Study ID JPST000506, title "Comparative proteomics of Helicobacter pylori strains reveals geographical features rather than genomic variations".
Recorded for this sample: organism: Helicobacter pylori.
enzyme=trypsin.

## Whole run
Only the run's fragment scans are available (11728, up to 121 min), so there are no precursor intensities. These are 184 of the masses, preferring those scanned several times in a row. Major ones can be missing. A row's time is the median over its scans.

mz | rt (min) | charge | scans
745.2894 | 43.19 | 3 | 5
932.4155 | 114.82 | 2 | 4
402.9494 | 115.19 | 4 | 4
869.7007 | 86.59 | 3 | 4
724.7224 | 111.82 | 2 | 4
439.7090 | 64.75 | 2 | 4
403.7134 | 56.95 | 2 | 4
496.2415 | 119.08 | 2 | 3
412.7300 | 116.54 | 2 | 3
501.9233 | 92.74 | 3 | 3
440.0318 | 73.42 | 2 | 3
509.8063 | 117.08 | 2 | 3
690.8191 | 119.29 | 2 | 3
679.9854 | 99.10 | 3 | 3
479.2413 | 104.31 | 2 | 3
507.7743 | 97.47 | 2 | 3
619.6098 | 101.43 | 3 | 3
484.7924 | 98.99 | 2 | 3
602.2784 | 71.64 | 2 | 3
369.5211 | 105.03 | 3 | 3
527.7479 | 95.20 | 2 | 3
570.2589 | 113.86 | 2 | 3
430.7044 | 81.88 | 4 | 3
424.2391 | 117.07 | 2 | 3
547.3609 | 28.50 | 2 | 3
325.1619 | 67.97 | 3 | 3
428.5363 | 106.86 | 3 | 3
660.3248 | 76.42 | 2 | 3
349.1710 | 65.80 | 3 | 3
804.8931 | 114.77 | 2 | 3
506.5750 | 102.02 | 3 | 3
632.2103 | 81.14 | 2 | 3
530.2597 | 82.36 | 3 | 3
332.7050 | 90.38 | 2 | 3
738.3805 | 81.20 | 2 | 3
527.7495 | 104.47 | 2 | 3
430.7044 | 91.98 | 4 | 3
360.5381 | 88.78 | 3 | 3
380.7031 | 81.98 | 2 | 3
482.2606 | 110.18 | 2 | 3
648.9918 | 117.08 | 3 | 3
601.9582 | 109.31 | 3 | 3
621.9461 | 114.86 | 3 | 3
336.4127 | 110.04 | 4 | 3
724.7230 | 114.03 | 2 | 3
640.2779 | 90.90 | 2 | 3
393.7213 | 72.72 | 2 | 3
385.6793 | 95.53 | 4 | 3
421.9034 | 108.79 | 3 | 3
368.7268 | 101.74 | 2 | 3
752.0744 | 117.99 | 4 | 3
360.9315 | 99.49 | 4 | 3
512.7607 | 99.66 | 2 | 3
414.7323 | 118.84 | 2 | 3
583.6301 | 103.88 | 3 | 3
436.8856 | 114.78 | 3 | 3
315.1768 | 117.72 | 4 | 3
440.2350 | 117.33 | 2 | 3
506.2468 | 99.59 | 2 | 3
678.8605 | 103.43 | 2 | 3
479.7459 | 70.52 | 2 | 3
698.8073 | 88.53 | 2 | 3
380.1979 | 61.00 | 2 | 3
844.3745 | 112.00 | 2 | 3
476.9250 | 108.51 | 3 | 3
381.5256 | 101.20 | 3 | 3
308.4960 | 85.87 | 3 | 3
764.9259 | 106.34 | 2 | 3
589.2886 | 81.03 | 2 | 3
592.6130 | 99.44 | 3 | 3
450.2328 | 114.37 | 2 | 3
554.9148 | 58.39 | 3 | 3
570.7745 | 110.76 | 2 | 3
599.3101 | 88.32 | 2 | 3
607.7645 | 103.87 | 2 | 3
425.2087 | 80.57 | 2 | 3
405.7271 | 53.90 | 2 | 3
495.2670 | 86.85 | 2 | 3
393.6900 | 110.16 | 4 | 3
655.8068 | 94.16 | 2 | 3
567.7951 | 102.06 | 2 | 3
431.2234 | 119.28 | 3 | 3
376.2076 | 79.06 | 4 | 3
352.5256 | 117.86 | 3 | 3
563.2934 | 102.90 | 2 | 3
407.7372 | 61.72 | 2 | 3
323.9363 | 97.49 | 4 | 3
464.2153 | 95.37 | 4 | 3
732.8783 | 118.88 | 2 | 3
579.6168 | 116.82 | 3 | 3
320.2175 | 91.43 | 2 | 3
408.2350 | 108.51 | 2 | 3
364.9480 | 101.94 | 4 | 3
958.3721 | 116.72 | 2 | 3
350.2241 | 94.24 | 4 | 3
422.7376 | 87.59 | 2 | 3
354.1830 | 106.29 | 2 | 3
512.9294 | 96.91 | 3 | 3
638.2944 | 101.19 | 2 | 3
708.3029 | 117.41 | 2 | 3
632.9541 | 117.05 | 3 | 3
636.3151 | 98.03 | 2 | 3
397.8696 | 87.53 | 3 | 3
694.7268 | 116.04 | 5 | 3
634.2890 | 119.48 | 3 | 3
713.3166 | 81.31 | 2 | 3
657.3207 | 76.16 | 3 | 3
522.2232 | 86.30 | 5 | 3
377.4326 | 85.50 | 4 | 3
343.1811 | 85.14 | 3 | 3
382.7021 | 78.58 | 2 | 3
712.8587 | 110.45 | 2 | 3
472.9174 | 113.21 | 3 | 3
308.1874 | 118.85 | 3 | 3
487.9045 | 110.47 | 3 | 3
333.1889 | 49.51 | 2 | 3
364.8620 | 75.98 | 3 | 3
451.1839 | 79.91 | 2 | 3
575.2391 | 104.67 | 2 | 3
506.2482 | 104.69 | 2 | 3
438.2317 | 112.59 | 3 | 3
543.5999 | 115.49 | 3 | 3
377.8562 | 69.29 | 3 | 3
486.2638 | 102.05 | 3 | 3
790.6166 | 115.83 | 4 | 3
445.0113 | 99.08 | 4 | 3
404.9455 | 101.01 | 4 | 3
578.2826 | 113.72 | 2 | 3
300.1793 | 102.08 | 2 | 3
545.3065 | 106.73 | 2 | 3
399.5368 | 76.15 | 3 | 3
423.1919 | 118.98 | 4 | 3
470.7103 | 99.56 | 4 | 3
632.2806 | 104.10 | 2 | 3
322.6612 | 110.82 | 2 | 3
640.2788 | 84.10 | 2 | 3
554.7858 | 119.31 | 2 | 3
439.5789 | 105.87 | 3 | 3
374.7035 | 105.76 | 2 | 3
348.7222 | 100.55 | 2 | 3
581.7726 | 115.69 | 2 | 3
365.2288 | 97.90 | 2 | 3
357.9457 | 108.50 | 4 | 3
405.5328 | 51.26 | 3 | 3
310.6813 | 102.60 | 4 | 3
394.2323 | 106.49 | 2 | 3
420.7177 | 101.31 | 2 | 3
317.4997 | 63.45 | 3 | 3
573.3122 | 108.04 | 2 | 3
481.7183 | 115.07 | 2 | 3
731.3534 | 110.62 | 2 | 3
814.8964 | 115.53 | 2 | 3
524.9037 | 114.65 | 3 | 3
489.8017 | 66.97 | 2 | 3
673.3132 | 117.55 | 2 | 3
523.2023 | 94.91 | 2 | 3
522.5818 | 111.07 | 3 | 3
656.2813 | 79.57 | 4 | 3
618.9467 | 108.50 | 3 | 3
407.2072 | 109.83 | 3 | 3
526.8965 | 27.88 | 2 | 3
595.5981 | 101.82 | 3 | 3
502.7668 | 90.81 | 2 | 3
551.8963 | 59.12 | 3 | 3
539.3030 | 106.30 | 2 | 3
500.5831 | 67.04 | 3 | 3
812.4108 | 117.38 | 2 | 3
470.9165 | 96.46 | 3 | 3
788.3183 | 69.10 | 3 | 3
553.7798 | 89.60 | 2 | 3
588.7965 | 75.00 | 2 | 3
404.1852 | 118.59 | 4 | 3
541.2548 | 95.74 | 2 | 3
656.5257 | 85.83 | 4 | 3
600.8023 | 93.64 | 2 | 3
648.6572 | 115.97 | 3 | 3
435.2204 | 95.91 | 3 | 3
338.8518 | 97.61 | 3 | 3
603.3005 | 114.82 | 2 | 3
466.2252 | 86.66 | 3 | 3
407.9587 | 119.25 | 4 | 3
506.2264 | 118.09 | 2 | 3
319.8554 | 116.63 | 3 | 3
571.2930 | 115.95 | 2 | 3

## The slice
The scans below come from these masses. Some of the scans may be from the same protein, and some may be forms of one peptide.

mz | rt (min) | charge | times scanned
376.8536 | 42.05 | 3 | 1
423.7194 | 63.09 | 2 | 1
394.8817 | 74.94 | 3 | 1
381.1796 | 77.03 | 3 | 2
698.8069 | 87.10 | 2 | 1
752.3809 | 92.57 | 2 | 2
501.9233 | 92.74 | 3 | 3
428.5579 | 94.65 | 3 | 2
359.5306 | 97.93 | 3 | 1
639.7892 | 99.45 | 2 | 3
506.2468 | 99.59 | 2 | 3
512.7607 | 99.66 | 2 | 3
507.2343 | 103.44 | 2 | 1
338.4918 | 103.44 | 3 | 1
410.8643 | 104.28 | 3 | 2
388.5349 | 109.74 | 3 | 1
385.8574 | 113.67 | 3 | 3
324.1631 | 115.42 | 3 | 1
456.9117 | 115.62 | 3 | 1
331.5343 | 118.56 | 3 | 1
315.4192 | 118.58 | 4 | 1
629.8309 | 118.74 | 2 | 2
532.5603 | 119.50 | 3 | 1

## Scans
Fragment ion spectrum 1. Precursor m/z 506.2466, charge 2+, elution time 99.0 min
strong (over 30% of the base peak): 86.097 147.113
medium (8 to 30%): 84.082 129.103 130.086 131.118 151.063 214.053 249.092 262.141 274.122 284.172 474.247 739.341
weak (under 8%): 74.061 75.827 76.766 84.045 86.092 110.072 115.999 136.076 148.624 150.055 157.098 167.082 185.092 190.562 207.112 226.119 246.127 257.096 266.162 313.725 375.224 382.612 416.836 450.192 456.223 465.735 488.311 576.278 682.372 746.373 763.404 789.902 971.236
Peak identities: {"147.11": "y1", "262.14": "y2", "375.22": "y3", "488.31": "y4", "763.40": "y6", "249.09": "b2", "129.10": "y1-H2O", "130.09": "y1-NH3", "746.37": "y6-NH3", "185.09": "b2-CH4SO", "74.06": "a1", "474.25": "precursor-CH4SO++", "84.05": "imm Q-NH3", "84.08": "imm K-NH3", "86.10": "imm L/I"}
Top candidate: TM(ox)QM(ox)ILDK (prob. 99%)

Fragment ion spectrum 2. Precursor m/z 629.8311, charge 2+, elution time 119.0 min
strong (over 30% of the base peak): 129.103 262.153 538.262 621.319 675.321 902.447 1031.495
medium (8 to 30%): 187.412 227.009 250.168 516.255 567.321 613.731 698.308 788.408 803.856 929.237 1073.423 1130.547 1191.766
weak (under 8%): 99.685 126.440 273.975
Peak identities: {"262.15": "y2", "538.26": "y4", "675.32": "y5", "788.41": "y6", "902.45": "y7", "1031.50": "y8", "516.26": "y8++", "1130.55": "y9", "567.32": "b5-NH3", "621.32": "precursor-NH3++"}
Top candidate: KVENLHFESR (prob. 99%)

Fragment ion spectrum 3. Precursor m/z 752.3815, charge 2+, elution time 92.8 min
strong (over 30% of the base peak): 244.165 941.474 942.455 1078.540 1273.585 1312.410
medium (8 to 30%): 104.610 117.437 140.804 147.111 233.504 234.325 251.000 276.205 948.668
Peak identities: {"147.11": "y1", "244.17": "y2", "941.47": "y8", "1078.54": "y9"}
Top candidate: NPLTHPQTNEQPK (prob. 90%)

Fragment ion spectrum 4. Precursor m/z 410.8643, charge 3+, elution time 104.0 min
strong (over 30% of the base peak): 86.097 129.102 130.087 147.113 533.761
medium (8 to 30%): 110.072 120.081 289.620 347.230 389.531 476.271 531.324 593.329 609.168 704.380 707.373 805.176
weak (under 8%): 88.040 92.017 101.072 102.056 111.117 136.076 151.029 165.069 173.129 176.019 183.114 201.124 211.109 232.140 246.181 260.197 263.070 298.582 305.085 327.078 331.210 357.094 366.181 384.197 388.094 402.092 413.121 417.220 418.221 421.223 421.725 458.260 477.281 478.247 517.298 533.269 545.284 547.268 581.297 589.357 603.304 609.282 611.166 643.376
Peak identities: {"147.11": "y1", "260.20": "y2", "347.23": "y3", "476.27": "y4", "589.36": "y5", "704.38": "y6", "421.22": "y7++", "478.25": "y8++", "129.10": "y1-H2O", "130.09": "y1-NH3", "458.26": "y4-H2O", "533.27": "y9-H2O++", "533.76": "y9-NH3++", "389.53": "precursor-CH4SO+++", "173.13": "internal SI-CO", "183.11": "internal SI-H2O", "201.12": "internal SI", "86.10": "imm L/I", "88.04": "imm D", "101.07": "imm Q", "102.06": "imm E", "110.07": "imm H", "421.73": "y7++ isotope"}
Top candidate: M(ox)QNHDLESIK (prob. 99%)

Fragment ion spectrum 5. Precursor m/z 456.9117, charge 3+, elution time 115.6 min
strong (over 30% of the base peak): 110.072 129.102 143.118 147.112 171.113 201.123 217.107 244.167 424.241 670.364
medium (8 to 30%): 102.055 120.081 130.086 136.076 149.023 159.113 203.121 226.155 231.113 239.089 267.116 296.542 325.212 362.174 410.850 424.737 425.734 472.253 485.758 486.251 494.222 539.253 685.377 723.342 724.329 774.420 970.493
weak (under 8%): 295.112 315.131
Peak identities: none made
Top candidate: no confident match

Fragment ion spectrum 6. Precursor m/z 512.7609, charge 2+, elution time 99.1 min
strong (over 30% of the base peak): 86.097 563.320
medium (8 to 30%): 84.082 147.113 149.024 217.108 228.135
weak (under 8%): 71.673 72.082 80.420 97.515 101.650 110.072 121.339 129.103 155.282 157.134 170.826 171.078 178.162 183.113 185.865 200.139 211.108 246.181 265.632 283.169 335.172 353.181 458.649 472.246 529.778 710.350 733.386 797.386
Peak identities: {"147.11": "y1", "246.18": "y2", "563.32": "y5", "710.35": "y6", "797.39": "y7", "228.14": "b2", "129.10": "y1-H2O", "733.39": "y7-CH4SO", "211.11": "b2-NH3", "200.14": "a2", "72.08": "imm V", "84.08": "imm K-NH3", "86.10": "imm L/I"}
Top candidate: INSM(ox)PGYVK (prob. 99%)

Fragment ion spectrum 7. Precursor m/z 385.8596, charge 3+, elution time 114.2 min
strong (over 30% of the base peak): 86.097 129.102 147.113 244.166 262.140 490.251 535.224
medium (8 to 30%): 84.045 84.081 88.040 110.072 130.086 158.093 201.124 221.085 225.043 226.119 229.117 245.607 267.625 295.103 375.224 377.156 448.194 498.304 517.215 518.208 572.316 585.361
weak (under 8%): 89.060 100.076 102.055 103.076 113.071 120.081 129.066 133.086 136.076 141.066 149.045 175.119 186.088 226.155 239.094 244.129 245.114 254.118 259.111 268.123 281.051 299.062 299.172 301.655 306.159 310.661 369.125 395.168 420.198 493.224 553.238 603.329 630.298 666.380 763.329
Peak identities: {"147.11": "y1", "262.14": "y2", "375.22": "y3", "490.25": "y4", "603.33": "y5", "395.17": "b3", "553.24": "b5", "129.10": "y1-H2O", "130.09": "y1-NH3", "244.13": "y2-H2O", "245.11": "y2-NH3", "377.16": "b3-H2O", "448.19": "b4-H2O", "535.22": "b5-H2O", "102.06": "a1", "201.12": "internal SL", "229.12": "internal LD", "84.05": "imm E-H2O", "84.08": "imm K-NH3", "86.10": "imm L/I", "88.04": "imm D", "110.07": "imm H"}
Top candidate: EQHASLDLDK (prob. 99%)

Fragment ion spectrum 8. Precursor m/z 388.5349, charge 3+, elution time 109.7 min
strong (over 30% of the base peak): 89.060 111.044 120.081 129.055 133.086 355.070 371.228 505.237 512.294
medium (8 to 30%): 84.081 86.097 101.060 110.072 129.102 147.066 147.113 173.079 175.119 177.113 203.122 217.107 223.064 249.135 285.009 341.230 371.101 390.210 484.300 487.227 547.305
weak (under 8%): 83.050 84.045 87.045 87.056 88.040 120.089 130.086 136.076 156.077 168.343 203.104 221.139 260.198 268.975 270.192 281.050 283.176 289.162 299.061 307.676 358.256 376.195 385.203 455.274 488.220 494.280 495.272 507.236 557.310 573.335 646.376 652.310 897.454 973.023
Peak identities: {"175.12": "y1", "289.16": "y2", "390.21": "y3", "505.24": "y4", "652.31": "y5", "270.19": "b2", "341.23": "b3", "455.27": "b4", "512.29": "b5", "487.23": "y4-H2O", "494.28": "b5-H2O", "495.27": "b5-NH3", "484.30": "a5", "86.10": "imm L/I", "87.06": "imm N", "88.04": "imm D", "120.08": "imm F"}
Top candidate: RLANGFDTNR (prob. 99%)

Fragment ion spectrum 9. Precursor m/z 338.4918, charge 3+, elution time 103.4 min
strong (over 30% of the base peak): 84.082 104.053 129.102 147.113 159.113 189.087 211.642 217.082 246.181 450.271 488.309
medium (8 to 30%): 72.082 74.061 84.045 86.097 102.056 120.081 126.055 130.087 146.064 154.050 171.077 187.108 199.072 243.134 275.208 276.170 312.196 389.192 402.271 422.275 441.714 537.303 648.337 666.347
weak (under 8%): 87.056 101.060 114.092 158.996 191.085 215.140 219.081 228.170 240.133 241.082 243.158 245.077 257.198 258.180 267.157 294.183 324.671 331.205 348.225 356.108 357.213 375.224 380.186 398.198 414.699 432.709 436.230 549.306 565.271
Peak identities: {"147.11": "y1", "74.06": "y1++", "275.21": "y2", "422.28": "y3", "211.64": "y3++", "537.30": "y4", "666.35": "y5", "398.20": "y6++", "441.71": "y7++", "219.08": "b2", "129.10": "y1-H2O", "130.09": "y1-NH3", "257.20": "y2-H2O", "258.18": "y2-NH3", "648.34": "y5-H2O", "324.67": "y5-H2O++", "389.19": "y6-H2O++", "432.71": "y7-H2O++", "191.09": "a2", "84.05": "imm E-H2O", "84.08": "imm K-NH3", "102.06": "imm E", "104.05": "imm M", "120.08": "imm F"}
Top candidate: MSEEDFKK (prob. 99%)

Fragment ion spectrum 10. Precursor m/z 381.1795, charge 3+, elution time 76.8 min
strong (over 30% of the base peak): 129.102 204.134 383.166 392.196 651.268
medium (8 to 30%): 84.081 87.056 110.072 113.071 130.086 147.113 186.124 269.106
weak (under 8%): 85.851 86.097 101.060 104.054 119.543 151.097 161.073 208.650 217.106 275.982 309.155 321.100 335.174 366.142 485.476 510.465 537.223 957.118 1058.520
Peak identities: {"147.11": "y1", "204.13": "y2", "335.17": "y3", "392.20": "y4", "269.11": "b2", "537.22": "b5", "651.27": "b6", "129.10": "y1-H2O", "130.09": "y1-NH3", "186.12": "y2-H2O", "383.17": "internal PGNN", "84.08": "imm K-NH3", "87.06": "imm N", "104.05": "imm M", "110.07": "imm H"}
Top candidate: MHPGNNVGMGK (prob. 99%)

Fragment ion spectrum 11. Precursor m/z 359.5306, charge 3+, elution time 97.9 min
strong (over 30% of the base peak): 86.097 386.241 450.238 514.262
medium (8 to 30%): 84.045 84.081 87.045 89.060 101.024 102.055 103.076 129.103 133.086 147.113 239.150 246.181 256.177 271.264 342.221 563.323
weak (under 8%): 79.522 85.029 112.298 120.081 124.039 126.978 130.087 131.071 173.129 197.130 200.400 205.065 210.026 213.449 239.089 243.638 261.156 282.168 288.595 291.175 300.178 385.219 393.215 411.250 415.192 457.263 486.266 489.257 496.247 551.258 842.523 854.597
Peak identities: {"147.11": "y1", "246.18": "y2", "393.22": "y3", "450.24": "y4", "563.32": "y5", "282.17": "y5++", "489.26": "y8++", "256.18": "b2", "385.22": "b3", "514.26": "b4", "129.10": "y1-H2O", "130.09": "y1-NH3", "386.24": "y4-CH4SO", "457.26": "y8-CH4SO++", "239.15": "b2-NH3", "120.08": "b2-NH3++", "496.25": "b4-H2O", "486.27": "a4", "205.07": "internal GM(ox)", "415.19": "internal REE", "84.05": "imm E-H2O", "84.08": "imm K-NH3", "86.10": "imm L/I", "102.06": "imm E"}
Top candidate: VREELGM(ox)VK (prob. 99%)

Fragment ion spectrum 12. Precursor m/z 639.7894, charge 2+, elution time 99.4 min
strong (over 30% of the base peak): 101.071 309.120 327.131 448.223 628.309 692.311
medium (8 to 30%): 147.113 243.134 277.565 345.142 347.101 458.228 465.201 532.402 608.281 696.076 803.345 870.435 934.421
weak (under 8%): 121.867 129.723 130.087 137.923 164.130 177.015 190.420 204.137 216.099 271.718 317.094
Peak identities: {"147.11": "y1", "204.14": "y2", "448.22": "y4", "692.31": "y6", "934.42": "y8", "345.14": "b3", "458.23": "b4", "130.09": "y1-NH3", "628.31": "y6-CH4SO", "803.35": "y7-H2O", "870.44": "y8-CH4SO", "327.13": "b3-H2O", "216.10": "internal SQ", "243.13": "internal LE", "101.07": "imm Q"}
Top candidate: ESQLEPM(ox)PM(ox)GK (prob. 98%)

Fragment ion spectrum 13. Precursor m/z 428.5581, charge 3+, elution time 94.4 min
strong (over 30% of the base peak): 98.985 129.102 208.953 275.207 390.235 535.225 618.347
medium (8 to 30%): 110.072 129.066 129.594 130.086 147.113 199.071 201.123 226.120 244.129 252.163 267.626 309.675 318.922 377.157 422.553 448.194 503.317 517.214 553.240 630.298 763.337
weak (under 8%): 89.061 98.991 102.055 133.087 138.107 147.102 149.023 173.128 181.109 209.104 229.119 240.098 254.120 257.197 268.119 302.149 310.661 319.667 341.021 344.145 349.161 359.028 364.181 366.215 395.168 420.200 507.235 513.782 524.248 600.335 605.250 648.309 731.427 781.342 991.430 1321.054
Against scan 7, the neutral mass is about 128.10 Da heavier. Shared peaks include scan 7's b3, b5 and y1. Moved by the same mass: that scan's y2 to 390.24 (y3 here), y3 to 503.32 (y4 here), y4 to 618.35 (y5 here), y5 to 731.43 (y6 here).
Peak identities: {"147.11": "y1", "275.21": "y2", "138.11": "y2++", "390.24": "y3", "503.32": "y4", "252.16": "y4++", "618.35": "y5", "309.68": "y5++", "731.43": "y6", "366.22": "y6++", "513.78": "y9++", "395.17": "b3", "553.24": "b5", "781.34": "b7", "129.10": "y1-H2O", "130.09": "y1-NH3", "257.20": "y2-H2O", "129.59": "y2-NH3++", "600.34": "y5-H2O", "240.10": "b2-H2O", "377.16": "b3-H2O", "448.19": "b4-H2O", "535.23": "b5-H2O", "268.12": "b5-H2O++", "648.31": "b6-H2O", "763.34": "b7-H2O", "102.06": "a1", "422.55": "precursor-H2O+++", "173.13": "internal SL-CO", "181.11": "internal HA-CO", "201.12": "internal SL", "209.10": "internal HA", "229.12": "internal LD", "244.13": "internal DK", "344.15": "internal DLD", "110.07": "imm H"}
Top candidate: EQHASLDLDKK (prob. 99%)

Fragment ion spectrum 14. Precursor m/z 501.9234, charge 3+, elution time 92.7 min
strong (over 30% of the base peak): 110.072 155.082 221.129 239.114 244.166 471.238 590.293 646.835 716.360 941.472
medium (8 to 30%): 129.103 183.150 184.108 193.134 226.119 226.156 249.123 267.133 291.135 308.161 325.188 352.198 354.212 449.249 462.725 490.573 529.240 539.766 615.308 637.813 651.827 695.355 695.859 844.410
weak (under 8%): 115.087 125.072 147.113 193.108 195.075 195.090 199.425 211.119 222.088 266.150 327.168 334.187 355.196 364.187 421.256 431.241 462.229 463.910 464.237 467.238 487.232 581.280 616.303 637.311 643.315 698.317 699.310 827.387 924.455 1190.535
The same neutral mass as scan 3, at another charge and at about the same time. The peaks in common include that scan's y1, y2 and y8.
Peak identities: {"147.11": "y1", "244.17": "y2", "615.31": "y5", "308.16": "y5++", "716.36": "y6", "844.41": "y7", "941.47": "y8", "471.24": "y8++", "539.77": "y9++", "590.29": "y10++", "646.84": "y11++", "695.36": "y12++", "463.91": "y12+++", "325.19": "b3", "129.10": "y1-H2O", "226.16": "y2-H2O", "354.21": "y3-H2O", "355.20": "y3-NH3", "827.39": "y7-NH3", "924.46": "y8-NH3", "462.23": "y8-H2O++", "462.73": "y8-NH3++", "581.28": "y10-H2O++", "195.08": "b2-NH3", "643.32": "b6-NH3", "184.11": "a2", "211.12": "internal TH-CO", "226.12": "internal PQ", "239.11": "internal TH", "327.17": "internal PQT", "334.19": "internal LTH-H2O", "352.20": "internal LTH", "449.25": "internal PLTH", "110.07": "imm H", "695.86": "y12++ isotope"}
Top candidate: NPLTHPQTNEQPK (prob. 99%)

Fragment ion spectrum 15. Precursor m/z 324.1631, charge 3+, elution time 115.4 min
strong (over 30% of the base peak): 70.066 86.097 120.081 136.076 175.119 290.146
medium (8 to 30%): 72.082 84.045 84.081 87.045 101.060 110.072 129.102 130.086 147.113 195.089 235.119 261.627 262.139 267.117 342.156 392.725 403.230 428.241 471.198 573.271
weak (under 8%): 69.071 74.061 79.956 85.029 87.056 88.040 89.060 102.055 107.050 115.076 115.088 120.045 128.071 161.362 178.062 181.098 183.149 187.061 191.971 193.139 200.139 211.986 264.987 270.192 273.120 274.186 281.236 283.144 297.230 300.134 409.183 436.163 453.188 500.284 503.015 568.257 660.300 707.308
Peak identities: {"175.12": "y1", "290.15": "y2", "403.23": "y3", "500.28": "y4", "195.09": "b2", "342.16": "b3", "471.20": "b4", "568.26": "b5", "273.12": "y2-NH3", "453.19": "b4-H2O", "70.07": "imm P", "84.05": "imm E-H2O", "86.10": "imm L/I", "88.04": "imm D", "102.06": "imm E", "110.07": "imm H", "120.08": "imm F"}
Top candidate: GHFEPIDR (prob. 99%)

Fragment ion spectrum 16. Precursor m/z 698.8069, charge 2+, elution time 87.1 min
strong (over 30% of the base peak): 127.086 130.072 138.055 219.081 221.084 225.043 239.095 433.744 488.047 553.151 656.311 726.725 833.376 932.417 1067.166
Peak identities: {"833.38": "y7", "932.42": "y8", "219.08": "b2"}
Top candidate: AM(ox)VM(ox)VNNEEEAK (prob. 90%)

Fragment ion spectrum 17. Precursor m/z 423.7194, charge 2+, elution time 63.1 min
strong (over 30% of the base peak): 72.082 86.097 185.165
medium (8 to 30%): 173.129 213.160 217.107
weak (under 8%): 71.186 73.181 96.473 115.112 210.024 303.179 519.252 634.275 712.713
Peak identities: {"303.18": "y2", "519.25": "y4", "634.28": "y5", "213.16": "b2", "185.17": "a2", "72.08": "imm V", "86.10": "imm L/I"}
Top candidate: VLDSEQR (prob. 90%)

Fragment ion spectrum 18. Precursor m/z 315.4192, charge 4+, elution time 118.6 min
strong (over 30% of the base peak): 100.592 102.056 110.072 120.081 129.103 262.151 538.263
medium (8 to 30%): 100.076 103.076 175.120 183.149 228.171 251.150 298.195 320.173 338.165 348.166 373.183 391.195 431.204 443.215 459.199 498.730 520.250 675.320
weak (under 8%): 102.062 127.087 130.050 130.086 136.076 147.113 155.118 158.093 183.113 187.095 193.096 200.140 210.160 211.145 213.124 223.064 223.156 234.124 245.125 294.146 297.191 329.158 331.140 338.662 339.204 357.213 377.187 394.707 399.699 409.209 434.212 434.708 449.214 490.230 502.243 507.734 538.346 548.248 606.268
Same neutral mass as scan 2, at another charge and at about the same time. Shared peaks include that scan's y2, y4 and y5.
Peak identities: {"175.12": "y1", "262.15": "y2", "391.20": "y3", "538.26": "y4", "675.32": "y5", "338.17": "y5++", "394.71": "y6++", "228.17": "b2", "357.21": "b3", "158.09": "y1-NH3", "245.13": "y2-NH3", "373.18": "y3-H2O", "187.10": "y3-H2O++", "520.25": "y4-H2O", "329.16": "y5-H2O++", "443.22": "y7-NH3++", "507.73": "y8-NH3++", "210.16": "b2-H2O", "211.15": "b2-NH3", "339.20": "b3-H2O", "223.16": "internal LH-CO", "251.15": "internal LH", "102.06": "imm E", "110.07": "imm H", "120.08": "imm F"}
Top candidate: KVENLHFESR (prob. 99%)

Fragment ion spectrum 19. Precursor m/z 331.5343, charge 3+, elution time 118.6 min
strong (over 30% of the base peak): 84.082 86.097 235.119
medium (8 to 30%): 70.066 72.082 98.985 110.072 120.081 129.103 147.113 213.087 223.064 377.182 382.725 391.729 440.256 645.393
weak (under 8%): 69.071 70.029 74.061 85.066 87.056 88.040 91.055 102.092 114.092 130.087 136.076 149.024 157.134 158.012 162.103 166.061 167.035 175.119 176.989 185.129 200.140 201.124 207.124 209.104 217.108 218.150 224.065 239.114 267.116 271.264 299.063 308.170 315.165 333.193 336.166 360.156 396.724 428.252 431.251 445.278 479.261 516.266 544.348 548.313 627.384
Peak identities: {"147.11": "y1", "74.06": "y1++", "218.15": "y2", "445.28": "y4", "544.35": "y5", "645.39": "y6", "391.73": "y7++", "440.26": "y8++", "129.10": "y1-H2O", "130.09": "y1-NH3", "200.14": "y2-H2O", "201.12": "y2-NH3", "315.17": "y3-NH3", "428.25": "y4-NH3", "627.38": "y6-H2O", "382.73": "y7-H2O++", "431.25": "y8-H2O++", "207.12": "internal PH-CO", "235.12": "internal PH", "239.11": "internal HT", "336.17": "internal PHT", "70.07": "imm P", "72.08": "imm V", "84.08": "imm K-NH3", "86.10": "imm L/I", "87.06": "imm N", "110.07": "imm H"}
Top candidate: IPHTVLNAK (prob. 99%)

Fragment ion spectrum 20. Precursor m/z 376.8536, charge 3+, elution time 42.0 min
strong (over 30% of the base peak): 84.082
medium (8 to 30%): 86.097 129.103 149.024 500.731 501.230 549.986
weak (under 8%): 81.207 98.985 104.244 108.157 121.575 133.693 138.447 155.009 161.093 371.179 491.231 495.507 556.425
Peak identities: {"491.23": "y4", "500.73": "y8++", "129.10": "b2++", "371.18": "precursor-NH3+++", "84.08": "imm K-NH3"}
Top candidate: KKDEHC(cam)SPK (prob. 90%)

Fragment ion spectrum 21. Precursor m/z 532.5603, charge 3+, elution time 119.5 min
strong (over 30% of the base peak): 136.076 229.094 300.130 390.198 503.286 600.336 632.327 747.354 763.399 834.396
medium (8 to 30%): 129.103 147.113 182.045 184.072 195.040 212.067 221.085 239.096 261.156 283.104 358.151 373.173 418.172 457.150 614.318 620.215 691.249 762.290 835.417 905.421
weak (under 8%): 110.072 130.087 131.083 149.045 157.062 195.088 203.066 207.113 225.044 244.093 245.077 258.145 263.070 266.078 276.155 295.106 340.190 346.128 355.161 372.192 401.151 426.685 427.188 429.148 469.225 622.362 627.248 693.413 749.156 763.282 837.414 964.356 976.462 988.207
Peak identities: {"147.11": "y1", "276.16": "y2", "390.20": "y3", "503.29": "y4", "632.33": "y5", "747.35": "y6", "834.40": "y7", "905.42": "y8", "976.46": "y9", "263.07": "b2", "457.15": "b4", "620.22": "b5", "691.25": "b6", "346.13": "b6++", "762.29": "b7", "964.36": "b9", "129.10": "y1-H2O", "130.09": "y1-NH3", "258.15": "y2-H2O", "372.19": "y3-H2O", "373.17": "y3-NH3", "614.32": "y5-H2O", "195.09": "internal GH", "203.07": "internal SD", "244.09": "internal NE", "245.08": "internal DE", "358.15": "internal GHY", "110.07": "imm H", "136.08": "imm Y"}
Top candidate: DM(ox)GHYAASDEINEK (prob. 99%)

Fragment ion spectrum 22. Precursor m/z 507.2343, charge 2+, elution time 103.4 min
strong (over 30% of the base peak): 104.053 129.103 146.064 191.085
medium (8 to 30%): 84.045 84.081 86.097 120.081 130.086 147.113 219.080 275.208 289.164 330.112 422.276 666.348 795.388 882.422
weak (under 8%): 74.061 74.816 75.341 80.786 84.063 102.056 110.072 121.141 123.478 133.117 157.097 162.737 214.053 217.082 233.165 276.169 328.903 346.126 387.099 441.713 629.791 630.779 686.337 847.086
Same neutral mass as scan 9, in a different charge state and at about the same time. Shared peaks include scan 9's b2, y1, y2, y3, y5 and y7++.
Peak identities: {"147.11": "y1", "275.21": "y2", "422.28": "y3", "666.35": "y5", "795.39": "y6", "882.42": "y7", "441.71": "y7++", "219.08": "b2", "129.10": "y1-H2O", "130.09": "y1-NH3", "330.11": "b3-H2O", "191.09": "a2", "217.08": "internal SE", "276.17": "internal FK", "346.13": "internal SEE", "84.05": "imm E-H2O", "84.08": "imm K-NH3", "102.06": "imm E", "104.05": "imm M", "120.08": "imm F"}
Top candidate: MSEEDFKK (prob. 99%)

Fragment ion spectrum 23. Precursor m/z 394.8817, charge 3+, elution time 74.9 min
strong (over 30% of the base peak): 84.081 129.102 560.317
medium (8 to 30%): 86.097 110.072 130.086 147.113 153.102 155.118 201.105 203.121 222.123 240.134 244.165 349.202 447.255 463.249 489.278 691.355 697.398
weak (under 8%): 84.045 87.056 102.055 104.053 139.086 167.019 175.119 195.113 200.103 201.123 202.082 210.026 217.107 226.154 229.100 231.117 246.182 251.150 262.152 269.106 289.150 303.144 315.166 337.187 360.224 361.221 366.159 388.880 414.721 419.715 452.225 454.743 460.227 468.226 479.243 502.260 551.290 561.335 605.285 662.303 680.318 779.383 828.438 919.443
Peak identities: {"147.11": "y1", "246.18": "y2", "360.22": "y3", "447.26": "y4", "697.40": "y6", "349.20": "y6++", "828.44": "y7", "414.72": "y7++", "463.25": "y8++", "129.10": "y1-H2O", "130.09": "y1-NH3", "240.13": "b2-H2O", "337.19": "b3-H2O", "468.23": "b4-H2O", "605.29": "b5-H2O", "303.14": "b5-H2O++", "919.44": "b8-H2O", "460.23": "b8-H2O++", "102.06": "a1", "388.88": "precursor-H2O+++", "315.17": "internal ISN", "366.16": "internal PMH", "452.23": "internal HISN", "479.24": "internal PMHI", "680.32": "internal PMHISN", "84.05": "imm E-H2O", "84.08": "imm K-NH3", "86.10": "imm L/I", "87.06": "imm N", "104.05": "imm M", "110.07": "imm H"}
Top candidate: EKPMHISNVK (prob. 99%)

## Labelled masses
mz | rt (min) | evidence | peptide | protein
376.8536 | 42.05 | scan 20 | KKDEHC(cam)SPK | DUF1104 domain-containing protein (A0A7G1HTA1)
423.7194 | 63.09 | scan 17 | VLDSEQR | secA
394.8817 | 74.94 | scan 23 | EKPMHISNVK | rplX
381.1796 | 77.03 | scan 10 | MHPGNNVGMGK | rpmA
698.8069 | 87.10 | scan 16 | AM(ox)VM(ox)VNNEEEAK | Outer membrane protein (A0A438ZIQ3)
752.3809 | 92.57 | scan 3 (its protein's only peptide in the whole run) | NPLTHPQTNEQPK | a variant or close relative of homC (rests on one peptide)
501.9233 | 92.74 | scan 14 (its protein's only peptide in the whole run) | NPLTHPQTNEQPK | a variant or close relative of homC (rests on one peptide)
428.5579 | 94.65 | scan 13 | EQHASLDLDKK | rplI
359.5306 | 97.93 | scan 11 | VREELGM(ox)VK | lpp20
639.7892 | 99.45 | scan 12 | ESQLEPM(ox)PM(ox)GK | Cytochrome-c peroxidase (A0A438XQ41)
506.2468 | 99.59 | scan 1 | TM(ox)QM(ox)ILDK | cheV1
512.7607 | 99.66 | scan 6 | INSM(ox)PGYVK | Cytochrome-c peroxidase (A0A438XQ41)
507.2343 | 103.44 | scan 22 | MSEEDFKK | DUF1104 domain-containing protein (A0A7G1HTA1)
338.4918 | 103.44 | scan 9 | MSEEDFKK | DUF1104 domain-containing protein (A0A7G1HTA1)
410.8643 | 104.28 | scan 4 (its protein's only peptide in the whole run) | M(ox)QNHDLESIK | slyD (rests on one peptide)
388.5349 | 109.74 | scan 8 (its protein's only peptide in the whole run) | RLANGFDTNR | radA (rests on one peptide)
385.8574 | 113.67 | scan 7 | EQHASLDLDK | rplI
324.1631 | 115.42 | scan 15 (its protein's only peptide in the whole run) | GHFEPIDR | Restriction endonuclease (A0AAX0RI09) (rests on one peptide)
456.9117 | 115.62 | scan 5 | unknown | -
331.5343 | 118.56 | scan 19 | IPHTVLNAK | secA
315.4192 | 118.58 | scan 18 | KVENLHFESR | secA
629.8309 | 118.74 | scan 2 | KVENLHFESR | secA
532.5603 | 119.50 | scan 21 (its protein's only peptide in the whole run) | DM(ox)GHYAASDEINEK | Helix-turn-helix domain-containing protein (A0A2T6VHI6) (rests on one peptide)

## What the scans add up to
- Scans 2, 17, 18 and 19: 3 peptides of Protein translocase subunit SecA (secA, O25475). These scans cover residues 463-471, 593-602 and 709-715 of its 865 residues.
- Scans 6 and 12: 2 peptides of Cytochrome-c peroxidase (EC518_04005, A0A438XQ41). These scans cover residues 30-40 and 165-173 of its 350 residues.
- Scans 7 and 13: 2 peptides of Large ribosomal subunit protein bL9 (rplI, A0ABD7CBI0). These scans cover residues 104-114 of its 149 residues.
- Scans 9, 20 and 22: 2 peptides of DUF1104 domain-containing protein (HPKE_08850, A0A7G1HTA1). These scans cover residues 80-87 and 132-140 of its 140 residues.